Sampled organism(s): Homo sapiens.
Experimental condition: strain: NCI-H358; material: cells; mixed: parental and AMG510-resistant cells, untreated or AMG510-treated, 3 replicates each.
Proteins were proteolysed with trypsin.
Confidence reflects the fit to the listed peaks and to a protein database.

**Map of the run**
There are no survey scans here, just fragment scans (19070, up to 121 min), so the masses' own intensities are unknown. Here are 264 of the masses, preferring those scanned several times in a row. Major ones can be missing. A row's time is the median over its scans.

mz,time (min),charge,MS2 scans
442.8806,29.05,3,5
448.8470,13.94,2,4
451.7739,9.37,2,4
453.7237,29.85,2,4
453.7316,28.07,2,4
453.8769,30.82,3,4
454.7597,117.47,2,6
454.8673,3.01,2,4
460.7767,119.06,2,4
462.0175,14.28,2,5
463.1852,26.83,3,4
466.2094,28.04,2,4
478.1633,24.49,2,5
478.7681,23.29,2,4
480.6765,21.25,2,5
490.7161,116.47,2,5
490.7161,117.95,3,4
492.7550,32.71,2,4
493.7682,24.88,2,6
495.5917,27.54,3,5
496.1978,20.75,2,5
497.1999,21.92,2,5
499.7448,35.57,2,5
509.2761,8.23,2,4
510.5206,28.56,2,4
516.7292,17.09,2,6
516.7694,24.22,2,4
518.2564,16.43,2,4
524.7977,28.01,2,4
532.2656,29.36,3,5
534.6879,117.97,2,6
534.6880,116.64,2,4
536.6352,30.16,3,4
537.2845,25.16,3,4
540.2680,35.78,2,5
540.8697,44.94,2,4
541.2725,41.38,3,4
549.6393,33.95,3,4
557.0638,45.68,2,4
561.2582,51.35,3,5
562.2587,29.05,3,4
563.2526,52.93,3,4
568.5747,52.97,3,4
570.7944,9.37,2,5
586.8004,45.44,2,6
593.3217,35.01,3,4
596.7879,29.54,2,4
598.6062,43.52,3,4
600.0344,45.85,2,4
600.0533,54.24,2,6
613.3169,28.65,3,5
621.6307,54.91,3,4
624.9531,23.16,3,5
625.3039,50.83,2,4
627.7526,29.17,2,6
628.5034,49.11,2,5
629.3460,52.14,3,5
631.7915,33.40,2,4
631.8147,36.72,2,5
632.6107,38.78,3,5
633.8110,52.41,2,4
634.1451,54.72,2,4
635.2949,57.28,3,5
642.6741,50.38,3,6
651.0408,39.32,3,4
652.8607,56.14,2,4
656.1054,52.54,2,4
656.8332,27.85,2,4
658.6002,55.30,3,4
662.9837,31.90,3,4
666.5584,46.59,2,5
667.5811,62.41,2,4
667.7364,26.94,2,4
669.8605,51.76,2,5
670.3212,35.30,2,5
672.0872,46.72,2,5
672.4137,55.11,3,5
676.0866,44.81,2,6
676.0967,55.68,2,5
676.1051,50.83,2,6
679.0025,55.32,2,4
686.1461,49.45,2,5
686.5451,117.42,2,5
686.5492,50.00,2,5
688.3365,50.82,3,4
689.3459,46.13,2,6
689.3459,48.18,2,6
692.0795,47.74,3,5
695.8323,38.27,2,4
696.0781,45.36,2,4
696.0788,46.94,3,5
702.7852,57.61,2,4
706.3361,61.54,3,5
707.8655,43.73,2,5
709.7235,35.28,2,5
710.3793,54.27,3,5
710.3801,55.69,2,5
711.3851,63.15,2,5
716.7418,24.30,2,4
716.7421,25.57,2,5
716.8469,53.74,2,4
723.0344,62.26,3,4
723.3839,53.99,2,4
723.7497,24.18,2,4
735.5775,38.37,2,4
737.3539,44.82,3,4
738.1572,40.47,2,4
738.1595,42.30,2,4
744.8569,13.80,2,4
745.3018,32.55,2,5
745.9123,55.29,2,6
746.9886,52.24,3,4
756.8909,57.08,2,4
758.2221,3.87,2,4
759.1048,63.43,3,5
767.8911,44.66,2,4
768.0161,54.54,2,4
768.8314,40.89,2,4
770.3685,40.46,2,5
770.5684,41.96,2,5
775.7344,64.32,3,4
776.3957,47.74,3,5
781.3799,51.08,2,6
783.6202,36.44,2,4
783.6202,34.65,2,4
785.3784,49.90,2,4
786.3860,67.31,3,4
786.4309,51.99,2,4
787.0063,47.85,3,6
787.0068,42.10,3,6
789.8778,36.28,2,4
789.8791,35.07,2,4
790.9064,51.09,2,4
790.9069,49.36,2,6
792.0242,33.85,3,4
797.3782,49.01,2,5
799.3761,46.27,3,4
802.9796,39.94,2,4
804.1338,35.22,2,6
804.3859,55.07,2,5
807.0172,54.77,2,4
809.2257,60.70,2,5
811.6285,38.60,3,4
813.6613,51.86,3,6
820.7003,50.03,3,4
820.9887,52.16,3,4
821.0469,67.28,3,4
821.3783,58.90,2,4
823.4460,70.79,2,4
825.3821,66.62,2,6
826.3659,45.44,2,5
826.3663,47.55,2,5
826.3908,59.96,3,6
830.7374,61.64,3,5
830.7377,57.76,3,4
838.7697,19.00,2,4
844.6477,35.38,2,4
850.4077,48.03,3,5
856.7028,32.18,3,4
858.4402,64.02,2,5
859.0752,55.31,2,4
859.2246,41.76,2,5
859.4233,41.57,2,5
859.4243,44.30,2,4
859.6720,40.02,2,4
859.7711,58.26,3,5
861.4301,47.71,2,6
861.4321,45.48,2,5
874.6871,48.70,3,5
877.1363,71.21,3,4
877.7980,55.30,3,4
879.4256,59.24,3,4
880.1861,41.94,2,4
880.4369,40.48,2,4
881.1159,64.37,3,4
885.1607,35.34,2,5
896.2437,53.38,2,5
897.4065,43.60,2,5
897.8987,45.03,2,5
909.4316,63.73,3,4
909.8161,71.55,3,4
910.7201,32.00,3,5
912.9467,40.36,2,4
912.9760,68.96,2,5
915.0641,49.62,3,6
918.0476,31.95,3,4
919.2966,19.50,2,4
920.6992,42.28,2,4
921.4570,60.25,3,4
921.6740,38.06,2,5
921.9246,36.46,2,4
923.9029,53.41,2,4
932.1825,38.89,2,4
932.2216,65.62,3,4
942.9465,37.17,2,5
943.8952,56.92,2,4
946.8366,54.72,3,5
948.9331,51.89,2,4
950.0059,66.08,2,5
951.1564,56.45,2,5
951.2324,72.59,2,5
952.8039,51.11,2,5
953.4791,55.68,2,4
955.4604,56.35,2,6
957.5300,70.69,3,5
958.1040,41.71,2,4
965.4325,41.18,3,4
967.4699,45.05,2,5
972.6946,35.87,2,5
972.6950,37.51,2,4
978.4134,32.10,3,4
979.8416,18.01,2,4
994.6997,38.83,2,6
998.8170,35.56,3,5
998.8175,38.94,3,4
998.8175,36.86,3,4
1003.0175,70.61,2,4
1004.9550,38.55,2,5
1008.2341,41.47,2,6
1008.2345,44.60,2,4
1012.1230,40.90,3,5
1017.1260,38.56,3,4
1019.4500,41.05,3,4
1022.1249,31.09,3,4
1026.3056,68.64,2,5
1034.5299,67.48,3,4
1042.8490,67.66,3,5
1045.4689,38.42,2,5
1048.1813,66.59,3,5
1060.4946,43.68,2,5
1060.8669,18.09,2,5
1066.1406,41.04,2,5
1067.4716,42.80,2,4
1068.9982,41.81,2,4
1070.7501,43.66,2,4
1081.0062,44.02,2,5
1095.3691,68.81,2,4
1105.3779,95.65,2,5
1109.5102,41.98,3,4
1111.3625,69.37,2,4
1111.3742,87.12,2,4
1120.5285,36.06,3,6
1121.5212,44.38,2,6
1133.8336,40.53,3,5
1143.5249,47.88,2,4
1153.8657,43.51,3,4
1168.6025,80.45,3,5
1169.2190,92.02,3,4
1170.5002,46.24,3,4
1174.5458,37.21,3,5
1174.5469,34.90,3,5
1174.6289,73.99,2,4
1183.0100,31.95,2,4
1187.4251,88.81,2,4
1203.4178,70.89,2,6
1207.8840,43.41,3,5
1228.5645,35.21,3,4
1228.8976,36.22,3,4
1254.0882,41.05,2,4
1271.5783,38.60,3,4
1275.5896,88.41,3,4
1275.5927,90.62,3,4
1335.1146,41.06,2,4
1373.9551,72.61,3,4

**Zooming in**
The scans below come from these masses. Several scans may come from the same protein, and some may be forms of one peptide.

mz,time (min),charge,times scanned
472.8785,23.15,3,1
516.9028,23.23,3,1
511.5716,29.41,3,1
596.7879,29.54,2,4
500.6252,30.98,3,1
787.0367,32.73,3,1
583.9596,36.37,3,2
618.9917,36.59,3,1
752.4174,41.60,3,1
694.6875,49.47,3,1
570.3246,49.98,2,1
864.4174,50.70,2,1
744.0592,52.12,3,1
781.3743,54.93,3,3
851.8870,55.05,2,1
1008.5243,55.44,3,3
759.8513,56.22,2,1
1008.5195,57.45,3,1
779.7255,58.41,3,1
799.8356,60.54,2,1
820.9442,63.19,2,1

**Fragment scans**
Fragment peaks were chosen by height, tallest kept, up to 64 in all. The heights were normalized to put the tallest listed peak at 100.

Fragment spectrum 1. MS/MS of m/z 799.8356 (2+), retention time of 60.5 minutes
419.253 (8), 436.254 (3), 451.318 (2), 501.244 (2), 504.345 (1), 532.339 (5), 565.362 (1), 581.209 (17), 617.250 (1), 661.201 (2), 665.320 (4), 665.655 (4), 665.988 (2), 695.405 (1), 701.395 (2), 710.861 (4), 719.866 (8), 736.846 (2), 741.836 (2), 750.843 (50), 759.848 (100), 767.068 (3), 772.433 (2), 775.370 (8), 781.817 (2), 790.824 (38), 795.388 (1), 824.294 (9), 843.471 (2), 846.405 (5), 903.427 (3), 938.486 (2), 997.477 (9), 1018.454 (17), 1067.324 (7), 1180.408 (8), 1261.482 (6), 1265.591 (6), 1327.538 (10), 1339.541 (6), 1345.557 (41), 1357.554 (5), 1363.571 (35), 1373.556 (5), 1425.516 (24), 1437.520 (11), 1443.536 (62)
Peak identities:
m/z 419.25: b1
m/z 504.35: a2
m/z 532.34: b2
m/z 581.21: y3
m/z 750.84: precursor-H3PO4 2+
m/z 775.37: b3
m/z 790.82: precursor-H2O 2+
m/z 824.29: y6
m/z 846.41: b4
m/z 903.43: b5
m/z 1018.45: b6
m/z 1067.32: y7
m/z 1180.41: y8
m/z 1261.48: b7
ID: (+304.21)-NLY(+79.97)AGDY(+79.97)YR, probability 95%
Protein: Epithelial discoidin domain-containing receptor 1 (DDR1, Q08345)

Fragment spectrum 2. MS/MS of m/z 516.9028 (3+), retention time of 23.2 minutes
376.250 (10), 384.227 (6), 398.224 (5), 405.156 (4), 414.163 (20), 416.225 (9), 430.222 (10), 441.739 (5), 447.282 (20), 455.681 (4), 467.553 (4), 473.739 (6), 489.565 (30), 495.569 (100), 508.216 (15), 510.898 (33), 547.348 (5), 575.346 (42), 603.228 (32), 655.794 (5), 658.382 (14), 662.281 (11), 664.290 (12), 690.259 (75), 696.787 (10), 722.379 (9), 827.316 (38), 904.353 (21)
Peak identities:
m/z 376.25: b1
m/z 405.16: y6-H2O 2+
m/z 414.16: y6 2+
m/z 430.22: b5 2+
m/z 447.28: b2
m/z 473.74: b6 2+
m/z 495.57: precursor-CH4SO 3+
m/z 510.90: precursor-H2O 3+
m/z 547.35: a3
m/z 575.35: b3
m/z 603.23: y4
m/z 658.38: b4-CH4SO
m/z 690.26: y5
m/z 722.38: b4
m/z 827.32: y6
ID: (+304.21)-AAQM(+15.99)HSGY(+79.97)QR, probability 99%
Protein: RNA-binding protein 14 (RBM14, Q96PK6)

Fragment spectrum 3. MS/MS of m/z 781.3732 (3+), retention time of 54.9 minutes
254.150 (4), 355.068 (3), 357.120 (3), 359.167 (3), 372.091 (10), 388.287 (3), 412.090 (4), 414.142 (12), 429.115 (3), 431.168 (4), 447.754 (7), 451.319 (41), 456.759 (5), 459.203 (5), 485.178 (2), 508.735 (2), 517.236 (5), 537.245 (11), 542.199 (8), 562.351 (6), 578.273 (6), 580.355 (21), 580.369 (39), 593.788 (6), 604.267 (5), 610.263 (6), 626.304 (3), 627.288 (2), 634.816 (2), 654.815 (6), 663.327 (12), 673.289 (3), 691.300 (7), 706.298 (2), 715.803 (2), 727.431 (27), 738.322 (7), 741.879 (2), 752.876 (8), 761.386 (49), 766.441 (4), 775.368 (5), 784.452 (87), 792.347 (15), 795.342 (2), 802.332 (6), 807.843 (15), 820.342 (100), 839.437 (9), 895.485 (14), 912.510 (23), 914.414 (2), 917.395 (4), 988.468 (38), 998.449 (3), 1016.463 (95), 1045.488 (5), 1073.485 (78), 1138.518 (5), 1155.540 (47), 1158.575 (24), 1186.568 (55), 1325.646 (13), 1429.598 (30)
Peak identities: none
ID: no reliable match

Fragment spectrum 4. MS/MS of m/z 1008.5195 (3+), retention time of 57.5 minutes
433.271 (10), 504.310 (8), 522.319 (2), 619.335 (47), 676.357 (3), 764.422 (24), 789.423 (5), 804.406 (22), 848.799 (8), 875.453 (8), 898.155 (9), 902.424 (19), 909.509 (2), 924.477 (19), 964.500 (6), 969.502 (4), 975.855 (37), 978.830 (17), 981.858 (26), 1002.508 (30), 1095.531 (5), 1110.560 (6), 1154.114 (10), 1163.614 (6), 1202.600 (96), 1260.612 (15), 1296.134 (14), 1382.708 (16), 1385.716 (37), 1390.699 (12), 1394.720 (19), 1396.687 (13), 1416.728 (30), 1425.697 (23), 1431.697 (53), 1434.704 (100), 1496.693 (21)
Peak identities:
m/z 433.27: b1
m/z 504.31: b2
m/z 619.34: b3
m/z 676.36: b4
m/z 975.86: precursor-H3PO4 3+
m/z 1002.51: precursor-H2O 3+
m/z 1110.56: y12 2+
m/z 1260.61: y16 2+
m/z 1296.13: y17 2+
m/z 1416.73: y9
ID: (+304.21)-QAN(+0.98)GGAY(+79.97)QK(+304.21)PTK(+304.21)QEEFYA, probability 75%
Protein: Syndecan-1 (SDC1, P18827), if the peptide is right

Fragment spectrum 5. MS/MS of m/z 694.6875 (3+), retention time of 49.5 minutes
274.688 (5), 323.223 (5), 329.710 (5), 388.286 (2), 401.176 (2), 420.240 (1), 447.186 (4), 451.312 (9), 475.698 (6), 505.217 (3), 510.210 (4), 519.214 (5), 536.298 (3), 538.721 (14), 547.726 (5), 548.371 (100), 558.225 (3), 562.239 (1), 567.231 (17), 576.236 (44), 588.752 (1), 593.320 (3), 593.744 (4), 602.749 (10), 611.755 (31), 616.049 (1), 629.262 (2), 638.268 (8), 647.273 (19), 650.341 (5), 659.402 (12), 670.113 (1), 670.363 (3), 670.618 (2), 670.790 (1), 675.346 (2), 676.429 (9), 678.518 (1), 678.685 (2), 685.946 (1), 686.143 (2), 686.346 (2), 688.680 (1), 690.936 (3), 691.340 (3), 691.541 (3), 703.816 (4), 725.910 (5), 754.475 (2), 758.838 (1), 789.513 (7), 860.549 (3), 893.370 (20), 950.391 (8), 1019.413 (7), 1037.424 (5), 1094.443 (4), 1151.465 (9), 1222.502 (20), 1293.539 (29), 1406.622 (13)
Peak identities:
m/z 274.69: y2 2+
m/z 536.30: b3
m/z 548.37: y2
m/z 593.32: b4
m/z 650.34: b5
m/z 659.40: y3-NH3
m/z 676.43: y3
m/z 688.68: precursor-H2O 3+
m/z 789.51: y4
m/z 860.55: y5
m/z 893.37: b6
m/z 950.39: b7
m/z 1019.41: b8-H2O
m/z 1037.42: b8
m/z 1094.44: b9
m/z 1151.47: b10
m/z 1222.50: b11
m/z 1293.54: b12
m/z 1406.62: b13
ID: (+304.21)-GSSGGY(+79.97)GSGGAALQPK(+304.21), probability 99%
Protein: WAS/WASL-interacting protein family member 2 (WIPF2, Q8TF74)

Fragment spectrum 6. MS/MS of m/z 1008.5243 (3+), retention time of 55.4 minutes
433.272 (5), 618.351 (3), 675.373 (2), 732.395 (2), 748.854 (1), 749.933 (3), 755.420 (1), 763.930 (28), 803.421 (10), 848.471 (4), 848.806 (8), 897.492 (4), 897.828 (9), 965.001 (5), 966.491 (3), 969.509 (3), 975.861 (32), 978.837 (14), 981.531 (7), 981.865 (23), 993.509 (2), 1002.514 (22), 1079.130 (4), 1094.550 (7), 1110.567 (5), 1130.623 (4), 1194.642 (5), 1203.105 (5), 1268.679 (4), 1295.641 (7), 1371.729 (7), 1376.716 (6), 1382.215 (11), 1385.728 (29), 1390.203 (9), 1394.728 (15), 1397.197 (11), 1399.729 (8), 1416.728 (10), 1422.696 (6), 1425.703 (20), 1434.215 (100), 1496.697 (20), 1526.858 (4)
Peak identities:
m/z 433.27: b1
m/z 618.35: b3
m/z 675.37: b4
m/z 732.40: b5
m/z 748.85: y9 2+
m/z 755.42: b9-NH3 2+
m/z 763.93: b9 2+
m/z 965.00: y10 2+
m/z 966.49: b7
m/z 1002.51: precursor-NH3 3+
m/z 1079.13: b12 2+
m/z 1094.55: b8
m/z 1110.57: y12 2+
m/z 1203.11: y15 2+
m/z 1295.64: y17 2+
m/z 1496.70: y9
m/z 1526.86: b9
ID: (+304.21)-QANGGAYQK(+304.21)PTK(+304.21)QEEFY(+79.97)A as its M+1 isotope, probability 95%
Protein: Syndecan-1 (SDC1, P18827)

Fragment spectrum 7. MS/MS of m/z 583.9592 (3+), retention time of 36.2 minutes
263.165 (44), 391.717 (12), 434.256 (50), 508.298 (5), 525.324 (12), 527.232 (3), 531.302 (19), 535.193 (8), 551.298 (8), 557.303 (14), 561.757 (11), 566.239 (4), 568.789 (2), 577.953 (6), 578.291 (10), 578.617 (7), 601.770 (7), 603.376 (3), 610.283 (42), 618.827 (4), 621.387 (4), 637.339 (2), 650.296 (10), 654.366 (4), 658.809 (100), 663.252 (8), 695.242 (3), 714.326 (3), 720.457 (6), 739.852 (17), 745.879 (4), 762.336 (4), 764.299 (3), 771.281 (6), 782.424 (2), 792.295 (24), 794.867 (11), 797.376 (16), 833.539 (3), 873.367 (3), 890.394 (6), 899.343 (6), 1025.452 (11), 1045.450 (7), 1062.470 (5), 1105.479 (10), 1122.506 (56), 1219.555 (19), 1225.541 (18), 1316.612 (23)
Peak identities:
m/z 263.17: y4 2+
m/z 391.72: y6 2+
m/z 434.26: b1
m/z 508.30: y4-NH3
m/z 525.32: y4
m/z 535.19: internal-PPPY(+79.97)
m/z 551.30: precursor-H3PO4 3+
m/z 561.76: y8 2+
m/z 577.95: precursor-H2O 3+
m/z 578.29: precursor-H2O 3+ isotope
m/z 601.77: y9-NH3 2+
m/z 610.28: y9 2+
m/z 637.34: y5-NH3
m/z 650.30: y10-NH3 2+
m/z 654.37: y5
m/z 658.81: y10 2+
m/z 663.25: internal-PPPY(+79.97)Q
m/z 695.24: internal-PPY(+79.97)QE
m/z 739.85: b9 2+
m/z 782.42: y6
m/z 792.30: internal-PPPY(+79.97)QE
m/z 1025.45: y7
m/z 1105.48: y8-NH3
m/z 1122.51: y8
m/z 1219.56: y9
m/z 1225.54: b7
m/z 1316.61: y10
ID: (+304.21)-EPPPY(+79.97)QEPRPR, probability 99%
Protein: Epithelial discoidin domain-containing receptor 1 (DDR1, Q08345)

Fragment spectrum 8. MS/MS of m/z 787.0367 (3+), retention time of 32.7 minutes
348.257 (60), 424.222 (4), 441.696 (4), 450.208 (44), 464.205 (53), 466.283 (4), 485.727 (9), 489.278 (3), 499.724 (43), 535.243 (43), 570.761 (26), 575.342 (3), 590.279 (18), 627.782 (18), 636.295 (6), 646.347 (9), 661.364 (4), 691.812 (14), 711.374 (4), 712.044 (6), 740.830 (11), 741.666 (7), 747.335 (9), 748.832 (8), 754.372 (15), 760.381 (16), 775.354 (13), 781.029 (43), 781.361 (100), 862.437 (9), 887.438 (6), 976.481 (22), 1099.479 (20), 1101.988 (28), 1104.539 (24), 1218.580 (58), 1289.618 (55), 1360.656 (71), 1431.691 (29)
Peak identities:
m/z 464.21: b4 2+
m/z 489.28: y4
m/z 499.72: b5 2+
m/z 535.24: b6 2+
m/z 570.76: b7 2+
m/z 627.78: b8 2+
m/z 661.36: y6
m/z 691.81: b9 2+
m/z 748.83: b10 2+
m/z 781.03: precursor-NH3 3+
m/z 781.36: precursor-NH3 3+ isotope
m/z 862.44: y8
m/z 976.48: y9
m/z 1104.54: y10
m/z 1218.58: y11
m/z 1289.62: y12
m/z 1360.66: y13
m/z 1431.69: y14
ID: (+304.21)-QY(+79.97)NHAAANQNSNATSNIR as its M+1 isotope, probability 99%
Protein: USP6 N-terminal-like protein (USP6NL, Q92738)

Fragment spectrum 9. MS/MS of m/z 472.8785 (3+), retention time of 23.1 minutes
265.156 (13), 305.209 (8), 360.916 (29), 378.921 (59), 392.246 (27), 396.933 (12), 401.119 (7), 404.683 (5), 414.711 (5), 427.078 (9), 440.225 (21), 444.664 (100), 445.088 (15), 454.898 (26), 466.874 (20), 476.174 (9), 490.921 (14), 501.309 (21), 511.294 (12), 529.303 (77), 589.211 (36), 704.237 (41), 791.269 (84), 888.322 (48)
Peak identities:
m/z 265.16: b2 2+
m/z 392.25: b1
m/z 414.71: b5 2+
m/z 444.66: y7 2+
m/z 466.87: precursor-H2O 3+
m/z 501.31: a2
m/z 511.29: b2-H2O
m/z 529.30: b2
m/z 589.21: y4
m/z 704.24: y5
m/z 791.27: y6
m/z 888.32: y7
ID: (+304.21)-SHPSDGY(+79.97)NR, probability 99%
Protein: Periphilin-1 (PPHLN1, Q8NEY8)

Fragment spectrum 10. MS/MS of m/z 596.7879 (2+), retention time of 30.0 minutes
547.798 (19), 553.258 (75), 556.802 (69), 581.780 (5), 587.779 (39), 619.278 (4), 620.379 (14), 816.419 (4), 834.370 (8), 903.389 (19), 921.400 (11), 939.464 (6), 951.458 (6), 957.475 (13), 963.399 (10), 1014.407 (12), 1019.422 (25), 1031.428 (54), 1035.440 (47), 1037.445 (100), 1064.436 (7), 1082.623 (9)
Peak identities:
m/z 547.80: precursor-H3PO4 2+
m/z 587.78: precursor-H2O 2+
m/z 619.28: b2
m/z 834.37: b4
m/z 903.39: b5-H2O
m/z 921.40: b5
ID: (+304.21)-AY(+79.97)SQSPR, probability 95%
Protein: USP6 N-terminal-like protein (USP6NL, Q92738)

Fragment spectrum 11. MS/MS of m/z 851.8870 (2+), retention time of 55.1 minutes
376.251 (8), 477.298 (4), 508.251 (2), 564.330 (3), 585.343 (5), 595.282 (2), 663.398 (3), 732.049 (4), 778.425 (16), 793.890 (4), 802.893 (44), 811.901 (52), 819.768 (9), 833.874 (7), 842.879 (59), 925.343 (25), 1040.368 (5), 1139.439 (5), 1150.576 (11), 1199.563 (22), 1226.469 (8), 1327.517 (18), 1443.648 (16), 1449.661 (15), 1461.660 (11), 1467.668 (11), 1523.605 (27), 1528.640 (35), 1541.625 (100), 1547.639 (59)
Peak identities:
m/z 376.25: b1
m/z 477.30: b2
m/z 508.25: y4
m/z 564.33: b3
m/z 595.28: y5
m/z 663.40: b4
m/z 778.43: b5
m/z 802.89: precursor-H3PO4 2+
m/z 842.88: precursor-H2O 2+
m/z 925.34: y7
m/z 1040.37: y8
m/z 1139.44: y9
m/z 1226.47: y10
m/z 1327.52: y11
m/z 1528.64: b11
ID: (+304.21)-ATSVDY(+79.97)SSFADR, probability 99%
Protein: Isoform 2 of C2 domain-containing protein 5 (C2CD5, Q86YS7-2)

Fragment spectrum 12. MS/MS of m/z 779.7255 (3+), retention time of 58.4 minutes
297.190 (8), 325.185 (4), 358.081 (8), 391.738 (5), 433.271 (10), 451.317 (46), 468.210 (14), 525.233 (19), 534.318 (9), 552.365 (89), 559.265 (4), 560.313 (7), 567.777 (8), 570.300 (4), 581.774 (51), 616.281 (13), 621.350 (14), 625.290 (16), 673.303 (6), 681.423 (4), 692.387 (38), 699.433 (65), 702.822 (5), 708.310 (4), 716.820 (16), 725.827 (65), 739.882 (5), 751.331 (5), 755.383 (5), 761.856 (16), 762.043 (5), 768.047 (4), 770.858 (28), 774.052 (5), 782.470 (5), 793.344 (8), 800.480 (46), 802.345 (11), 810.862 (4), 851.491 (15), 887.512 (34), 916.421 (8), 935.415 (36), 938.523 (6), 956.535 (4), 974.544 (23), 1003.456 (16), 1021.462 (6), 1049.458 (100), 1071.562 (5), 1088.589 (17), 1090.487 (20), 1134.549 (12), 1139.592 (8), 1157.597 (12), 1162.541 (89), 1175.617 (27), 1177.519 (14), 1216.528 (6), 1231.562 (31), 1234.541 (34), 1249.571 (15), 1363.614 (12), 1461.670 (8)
Peak identities:
m/z 358.08: internal-Y(+79.97)N
m/z 391.74: y4-H2O 2+
m/z 433.27: b1
m/z 451.32: y1
m/z 534.32: b2
m/z 552.37: y2
m/z 621.35: b3
m/z 681.42: y3-H2O
m/z 692.39: b4
m/z 699.43: y3
m/z 774.05: precursor-NH3 3+
m/z 782.47: y4-H2O
m/z 800.48: y4
m/z 887.51: y5
m/z 935.42: b5
m/z 956.54: y6-H2O
m/z 974.54: y6
m/z 1021.46: a6
m/z 1049.46: b6
m/z 1071.56: y7-NH3
m/z 1088.59: y7
m/z 1134.55: a7
m/z 1157.60: y8-H2O
m/z 1162.54: b7
m/z 1175.62: y8
m/z 1231.56: b8-H2O
m/z 1249.57: b8
m/z 1363.61: b9
ID: (+304.21)-QTSAY(+79.97)NISNSSTFTK(+304.21), probability 99%
Protein: Plexin-A1 (PLXNA1, Q9UIW2)

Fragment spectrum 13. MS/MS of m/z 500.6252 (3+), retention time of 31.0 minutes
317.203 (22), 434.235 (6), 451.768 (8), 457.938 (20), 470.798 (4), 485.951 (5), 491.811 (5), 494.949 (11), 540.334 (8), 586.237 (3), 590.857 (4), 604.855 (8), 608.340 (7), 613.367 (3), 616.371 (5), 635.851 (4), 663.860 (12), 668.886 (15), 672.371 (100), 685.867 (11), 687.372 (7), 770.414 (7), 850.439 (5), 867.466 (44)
Peak identities:
m/z 317.20: b3 2+
m/z 434.24: y7 2+
m/z 470.80: b6 2+
m/z 494.95: precursor-NH3 3+
m/z 540.33: b7-NH3 2+
m/z 604.86: b8-NH3 2+
m/z 613.37: b8 2+
m/z 616.37: b3-NH3
m/z 668.89: b9-NH3 2+
m/z 770.41: y6
m/z 850.44: y7-NH3
m/z 867.47: y7
ID: (+304.21)-TARPPLREQQ, probability 80%

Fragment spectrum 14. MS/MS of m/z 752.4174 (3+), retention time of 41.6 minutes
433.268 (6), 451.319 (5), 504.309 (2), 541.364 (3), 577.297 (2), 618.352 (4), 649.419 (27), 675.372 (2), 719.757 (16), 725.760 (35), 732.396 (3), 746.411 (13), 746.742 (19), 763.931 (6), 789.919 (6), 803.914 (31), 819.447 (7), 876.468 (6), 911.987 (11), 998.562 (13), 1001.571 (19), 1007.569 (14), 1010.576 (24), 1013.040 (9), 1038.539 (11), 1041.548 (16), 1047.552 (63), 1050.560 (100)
Peak identities:
m/z 433.27: b1
m/z 451.32: y1
m/z 504.31: b2
m/z 541.36: y4 2+
m/z 618.35: b3
m/z 649.42: y3
m/z 675.37: b4
m/z 719.76: precursor-H3PO4 3+
m/z 732.40: b5
m/z 746.41: precursor-H2O 3+
m/z 746.74: precursor-NH3 3+
m/z 803.91: b9 2+
m/z 819.45: y9 2+
m/z 876.47: y10 2+
m/z 911.99: y11 2+
ID: (+304.21)-QANGGAY(+79.97)QK(+304.21)PTK(+304.21), probability 99%
Protein: Syndecan-1 (SDC1, P18827)

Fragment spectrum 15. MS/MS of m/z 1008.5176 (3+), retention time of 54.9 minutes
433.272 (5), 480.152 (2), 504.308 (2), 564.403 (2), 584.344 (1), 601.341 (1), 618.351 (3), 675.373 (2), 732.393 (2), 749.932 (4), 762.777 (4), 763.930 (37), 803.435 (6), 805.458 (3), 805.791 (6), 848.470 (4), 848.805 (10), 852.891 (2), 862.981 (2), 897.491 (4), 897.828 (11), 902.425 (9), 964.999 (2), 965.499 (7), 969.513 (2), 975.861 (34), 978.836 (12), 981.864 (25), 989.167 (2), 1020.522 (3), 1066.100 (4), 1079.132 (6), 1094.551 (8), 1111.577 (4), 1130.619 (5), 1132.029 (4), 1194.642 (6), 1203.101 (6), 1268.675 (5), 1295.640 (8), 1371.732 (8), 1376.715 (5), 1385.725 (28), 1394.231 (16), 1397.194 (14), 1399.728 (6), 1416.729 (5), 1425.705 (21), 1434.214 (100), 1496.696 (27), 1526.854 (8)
Peak identities:
m/z 433.27: b1
m/z 480.15: y3
m/z 504.31: b2
m/z 618.35: b3
m/z 675.37: b4
m/z 732.39: b5
m/z 763.93: b9 2+
m/z 803.44: b6
m/z 862.98: b11 2+
m/z 965.00: y10 2+
m/z 965.50: y10 2+ isotope
m/z 1020.52: y11-NH3 2+
m/z 1079.13: b12 2+
m/z 1094.55: b8
m/z 1203.10: y15 2+
m/z 1295.64: y17 2+
m/z 1496.70: y9
m/z 1526.85: b9
ID: (+304.21)-QANGGAYQK(+304.21)PTK(+304.21)QEEFY(+79.97)A as its M+1 isotope, probability 85%
Protein: Syndecan-1 (SDC1, P18827)

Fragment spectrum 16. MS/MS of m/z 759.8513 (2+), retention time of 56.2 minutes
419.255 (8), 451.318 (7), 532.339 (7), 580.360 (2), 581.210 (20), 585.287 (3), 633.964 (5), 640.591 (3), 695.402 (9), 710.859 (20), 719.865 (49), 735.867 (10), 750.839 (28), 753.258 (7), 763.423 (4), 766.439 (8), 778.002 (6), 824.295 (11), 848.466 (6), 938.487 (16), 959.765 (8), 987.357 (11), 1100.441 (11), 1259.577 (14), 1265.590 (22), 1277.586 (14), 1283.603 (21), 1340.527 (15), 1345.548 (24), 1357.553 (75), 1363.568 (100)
Against scan 1, the neutral mass is about 79.97 Da lighter. The peaks in common include scan 1's b1, b2, y3 and y6. Moved by the same mass: that scan's b3 to 695.40, b4 to 766.44, b6 to 938.49, y7 to 987.36, y8 to 1100.44.
Peak identities:
m/z 419.26: b1
m/z 532.34: b2
m/z 581.21: y3
m/z 695.40: b3
m/z 710.86: precursor-H3PO4 2+
m/z 750.84: precursor-H2O 2+
m/z 753.26: y5
m/z 766.44: b4
m/z 824.30: y6
m/z 938.49: b6
m/z 987.36: y7
m/z 1100.44: y8
ID: (+304.21)-NLYAGDYY(+79.97)R, probability 50%; alternatively (+304.21)-NLYAGDY(+79.97)YR, probability 50%
Too few site-determining ions to place the modification firmly.
Protein: Epithelial discoidin domain-containing receptor 1 (DDR1, Q08345)

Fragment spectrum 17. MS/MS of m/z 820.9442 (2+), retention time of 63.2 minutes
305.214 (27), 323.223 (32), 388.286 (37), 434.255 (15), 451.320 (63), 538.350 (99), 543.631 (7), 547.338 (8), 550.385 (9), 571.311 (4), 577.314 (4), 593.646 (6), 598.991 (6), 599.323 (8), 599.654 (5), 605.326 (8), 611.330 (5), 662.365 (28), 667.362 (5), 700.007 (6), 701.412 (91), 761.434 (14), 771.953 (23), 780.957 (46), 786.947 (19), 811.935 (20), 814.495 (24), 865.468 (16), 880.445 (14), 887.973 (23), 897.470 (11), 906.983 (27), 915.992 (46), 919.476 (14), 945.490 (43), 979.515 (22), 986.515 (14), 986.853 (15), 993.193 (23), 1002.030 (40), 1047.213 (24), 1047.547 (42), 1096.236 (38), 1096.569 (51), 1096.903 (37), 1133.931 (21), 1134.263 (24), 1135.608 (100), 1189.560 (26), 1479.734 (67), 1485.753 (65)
Peak identities:
m/z 305.21: tag ion
m/z 434.26: b1
m/z 451.32: y1
m/z 547.34: b2
m/z 550.39: y2
m/z 662.37: b3
m/z 761.43: b4
m/z 771.95: precursor-H3PO4 2+
m/z 811.94: precursor-H2O 2+
m/z 880.45: y4
m/z 979.52: y5
ID: (+304.21)-EIDVSY(+79.97)VK(+304.21), probability 70%; alternatively (+304.21)-EIDVS(+79.97)YVK(+304.21), probability 25%
Too few site-determining ions to place the modification firmly.
Protein: Ephrin type-B receptor 4 (EPHB4, P54760)

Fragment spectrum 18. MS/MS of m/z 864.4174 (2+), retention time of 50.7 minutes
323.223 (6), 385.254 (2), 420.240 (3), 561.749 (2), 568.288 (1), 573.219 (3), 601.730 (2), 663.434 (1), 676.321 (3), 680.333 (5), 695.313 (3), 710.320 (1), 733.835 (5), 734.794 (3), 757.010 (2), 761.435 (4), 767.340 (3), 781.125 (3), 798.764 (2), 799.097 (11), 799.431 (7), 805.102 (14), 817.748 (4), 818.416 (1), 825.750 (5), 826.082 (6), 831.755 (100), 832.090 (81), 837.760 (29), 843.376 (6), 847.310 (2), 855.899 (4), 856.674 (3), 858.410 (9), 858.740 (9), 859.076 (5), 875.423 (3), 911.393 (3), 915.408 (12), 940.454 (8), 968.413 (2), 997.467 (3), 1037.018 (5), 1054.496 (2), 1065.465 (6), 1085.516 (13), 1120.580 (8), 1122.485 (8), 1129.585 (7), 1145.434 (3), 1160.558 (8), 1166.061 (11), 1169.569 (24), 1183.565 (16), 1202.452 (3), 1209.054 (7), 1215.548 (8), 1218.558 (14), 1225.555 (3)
Peak identities:
m/z 420.24: b1
m/z 561.75: y10 2+
m/z 855.90: precursor-NH3 2+
m/z 968.41: y8
m/z 1065.47: y9
m/z 1122.49: y10
ID: (+304.21)-DVSGPM(+15.99)PDSYSPR, probability 30%
Protein: Valine--tRNA ligase (VARS1, P26640), if the peptide is right

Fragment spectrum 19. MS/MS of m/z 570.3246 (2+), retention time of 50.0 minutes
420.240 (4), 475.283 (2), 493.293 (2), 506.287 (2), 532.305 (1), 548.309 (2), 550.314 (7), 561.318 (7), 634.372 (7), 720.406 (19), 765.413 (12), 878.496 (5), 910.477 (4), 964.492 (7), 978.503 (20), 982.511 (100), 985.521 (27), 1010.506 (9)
Peak identities:
m/z 420.24: b1
m/z 493.29: a2
m/z 561.32: precursor-H2O 2+
m/z 634.37: b3
m/z 720.41: y6
m/z 765.41: b4
m/z 878.50: b5
ID: (+304.21)-DTLMISR, probability 65%

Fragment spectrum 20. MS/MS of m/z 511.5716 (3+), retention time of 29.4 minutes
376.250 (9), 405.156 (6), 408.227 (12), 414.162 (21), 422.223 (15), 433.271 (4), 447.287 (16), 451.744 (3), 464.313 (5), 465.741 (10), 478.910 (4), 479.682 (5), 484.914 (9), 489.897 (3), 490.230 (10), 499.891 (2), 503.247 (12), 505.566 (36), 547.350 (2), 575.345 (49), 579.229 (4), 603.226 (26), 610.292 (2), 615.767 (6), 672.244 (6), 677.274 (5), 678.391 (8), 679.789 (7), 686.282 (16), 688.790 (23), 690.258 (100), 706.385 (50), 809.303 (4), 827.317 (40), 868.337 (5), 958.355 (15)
Compared with scan 2, this peptide measures about 15.99 Da lighter. Recurring here: that scan's b1, b2, b3, y4, y5, y6 and y6 2+. Shifted by that mass, divided by the ion's charge: scan 2's b4 to 706.39, b5 2+ to 422.22, b6 2+ to 465.74.
Peak identities:
m/z 376.25: b1
m/z 405.16: y6-H2O 2+
m/z 414.16: y6 2+
m/z 422.22: b5 2+
m/z 447.29: b2
m/z 465.74: b6 2+
m/z 478.91: precursor-H3PO4 3+
m/z 479.68: y7 2+
m/z 505.57: precursor-H2O 3+
m/z 547.35: a3
m/z 575.35: b3
m/z 579.23: y9 2+
m/z 603.23: y4
m/z 615.77: b8 2+
m/z 672.24: y5-H2O
m/z 678.39: a4
m/z 679.79: b9 2+
m/z 690.26: y5
m/z 706.39: b4
m/z 809.30: y6-H2O
m/z 827.32: y6
m/z 958.36: y7
ID: (+304.21)-AAQMHSGY(+79.97)QR, probability 99%
Protein: RNA-binding protein 14 (RBM14, Q96PK6)

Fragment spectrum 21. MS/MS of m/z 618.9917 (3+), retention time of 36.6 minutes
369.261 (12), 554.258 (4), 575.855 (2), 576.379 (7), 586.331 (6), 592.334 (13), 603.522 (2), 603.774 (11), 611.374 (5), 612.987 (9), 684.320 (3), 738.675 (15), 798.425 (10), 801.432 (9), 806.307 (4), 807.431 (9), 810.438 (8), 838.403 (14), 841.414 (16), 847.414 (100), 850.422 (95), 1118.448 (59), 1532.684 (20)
Peak identities:
m/z 369.26: b1 2+
m/z 575.86: b5 2+
m/z 586.33: precursor-H3PO4 3+
m/z 611.37: b6 2+
m/z 612.99: precursor-H2O 3+
m/z 806.31: y6
m/z 1118.45: y9
ID: (+304.21)-K(+304.21)PSQTASY(+79.97)ER, probability 90%
Protein: RelA-associated inhibitor (PPP1R13L, Q8WUF5)

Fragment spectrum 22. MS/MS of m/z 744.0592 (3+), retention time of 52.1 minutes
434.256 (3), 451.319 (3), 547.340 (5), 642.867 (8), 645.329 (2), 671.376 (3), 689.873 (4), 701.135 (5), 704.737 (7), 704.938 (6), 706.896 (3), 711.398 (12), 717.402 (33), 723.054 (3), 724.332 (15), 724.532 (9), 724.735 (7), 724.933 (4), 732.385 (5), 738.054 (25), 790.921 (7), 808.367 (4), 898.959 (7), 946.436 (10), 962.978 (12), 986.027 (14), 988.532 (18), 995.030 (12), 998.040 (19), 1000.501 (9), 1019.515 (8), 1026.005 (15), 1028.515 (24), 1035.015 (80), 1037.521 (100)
Peak identities:
m/z 434.26: b1
m/z 642.87: b6 2+
m/z 671.38: b7 2+
m/z 689.87: y9 2+
m/z 706.90: b8 2+
m/z 711.40: precursor-H3PO4 3+
m/z 738.05: precursor-H2O 3+
m/z 790.92: y11 2+
m/z 898.96: y13 2+
m/z 946.44: y8
m/z 962.98: b12-H2O 2+
m/z 1019.52: b13-H2O 2+
ID: (+304.21)-ESETTK(+304.21)GAY(+79.97)SLSIR, probability 98%
Protein: Tyrosine-protein kinase Fyn (FYN, P06241) (or a close relative)

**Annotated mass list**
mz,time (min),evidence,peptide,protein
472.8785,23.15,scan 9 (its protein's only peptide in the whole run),(+304.21)-SHPSDGY(+79.97)NR,PPHLN1 (rests on one peptide)
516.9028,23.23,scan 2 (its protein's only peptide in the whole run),(+304.21)-AAQM(+15.99)HSGY(+79.97)QR,RBM14 (rests on one peptide)
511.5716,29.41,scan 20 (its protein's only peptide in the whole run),(+304.21)-AAQMHSGY(+79.97)QR,RBM14 (rests on one peptide)
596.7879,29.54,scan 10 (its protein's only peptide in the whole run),(+304.21)-AY(+79.97)SQSPR,USP6NL (rests on one peptide)
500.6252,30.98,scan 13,(+304.21)-TARPPLREQQ (uncertain),-
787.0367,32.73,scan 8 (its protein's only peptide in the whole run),(+304.21)-QY(+79.97)NHAAANQNSNATSNIR as its M+1 isotope,USP6NL (rests on one peptide)
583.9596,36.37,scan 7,(+304.21)-EPPPY(+79.97)QEPRPR,DDR1
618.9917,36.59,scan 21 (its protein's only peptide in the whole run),(+304.21)-K(+304.21)PSQTASY(+79.97)ER,PPP1R13L (rests on one peptide)
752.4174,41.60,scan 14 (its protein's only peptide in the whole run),(+304.21)-QANGGAY(+79.97)QK(+304.21)PTK(+304.21),SDC1 (rests on one peptide)
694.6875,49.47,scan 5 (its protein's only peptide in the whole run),(+304.21)-GSSGGY(+79.97)GSGGAALQPK(+304.21),WIPF2 (rests on one peptide)
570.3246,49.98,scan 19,(+304.21)-DTLMISR (uncertain),-
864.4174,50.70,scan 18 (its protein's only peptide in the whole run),(+304.21)-DVSGPM(+15.99)PDSYSPR (only a guess),"VARS1, if the peptide is right (rests on one peptide)"
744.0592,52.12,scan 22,(+304.21)-ESETTK(+304.21)GAY(+79.97)SLSIR,FYN (or a close relative)
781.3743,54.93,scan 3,unknown,-
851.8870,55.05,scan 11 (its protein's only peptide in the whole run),(+304.21)-ATSVDY(+79.97)SSFADR,C2CD5 (rests on one peptide)
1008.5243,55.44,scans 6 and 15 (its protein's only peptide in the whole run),(+304.21)-QANGGAYQK(+304.21)PTK(+304.21)QEEFY(+79.97)A as its M+1 isotope,SDC1 (rests on one peptide)
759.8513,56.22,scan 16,(+304.21)-NLYAGDYY(+79.97)R (site uncertain),DDR1
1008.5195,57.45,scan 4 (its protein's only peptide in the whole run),(+304.21)-QAN(+0.98)GGAY(+79.97)QK(+304.21)PTK(+304.21)QEEFYA (uncertain),"SDC1, if the peptide is right (rests on one peptide)"
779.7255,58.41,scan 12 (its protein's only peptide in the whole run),(+304.21)-QTSAY(+79.97)NISNSSTFTK(+304.21),PLXNA1 (rests on one peptide)
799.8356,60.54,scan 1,(+304.21)-NLY(+79.97)AGDY(+79.97)YR,DDR1
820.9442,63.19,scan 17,(+304.21)-EIDVSY(+79.97)VK(+304.21) (site uncertain),EPHB4

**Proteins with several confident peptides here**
- Scans 1, 7 and 16: 2 peptides of Epithelial discoidin domain-containing receptor 1 (DDR1, Q08345). These scans cover residues 480-490 and 790-798 of its 913 residues.
- Scans 6, 14 and 15: 2 peptides of Syndecan-1 (SDC1, P18827). These scans cover residues 293-310 of its 310 residues. Scan 4 may belong here too.
- Scans 8 and 10: 2 peptides of USP6 N-terminal-like protein (USP6NL, Q92738). These scans cover residues 463-480 and 572-578 of its 828 residues.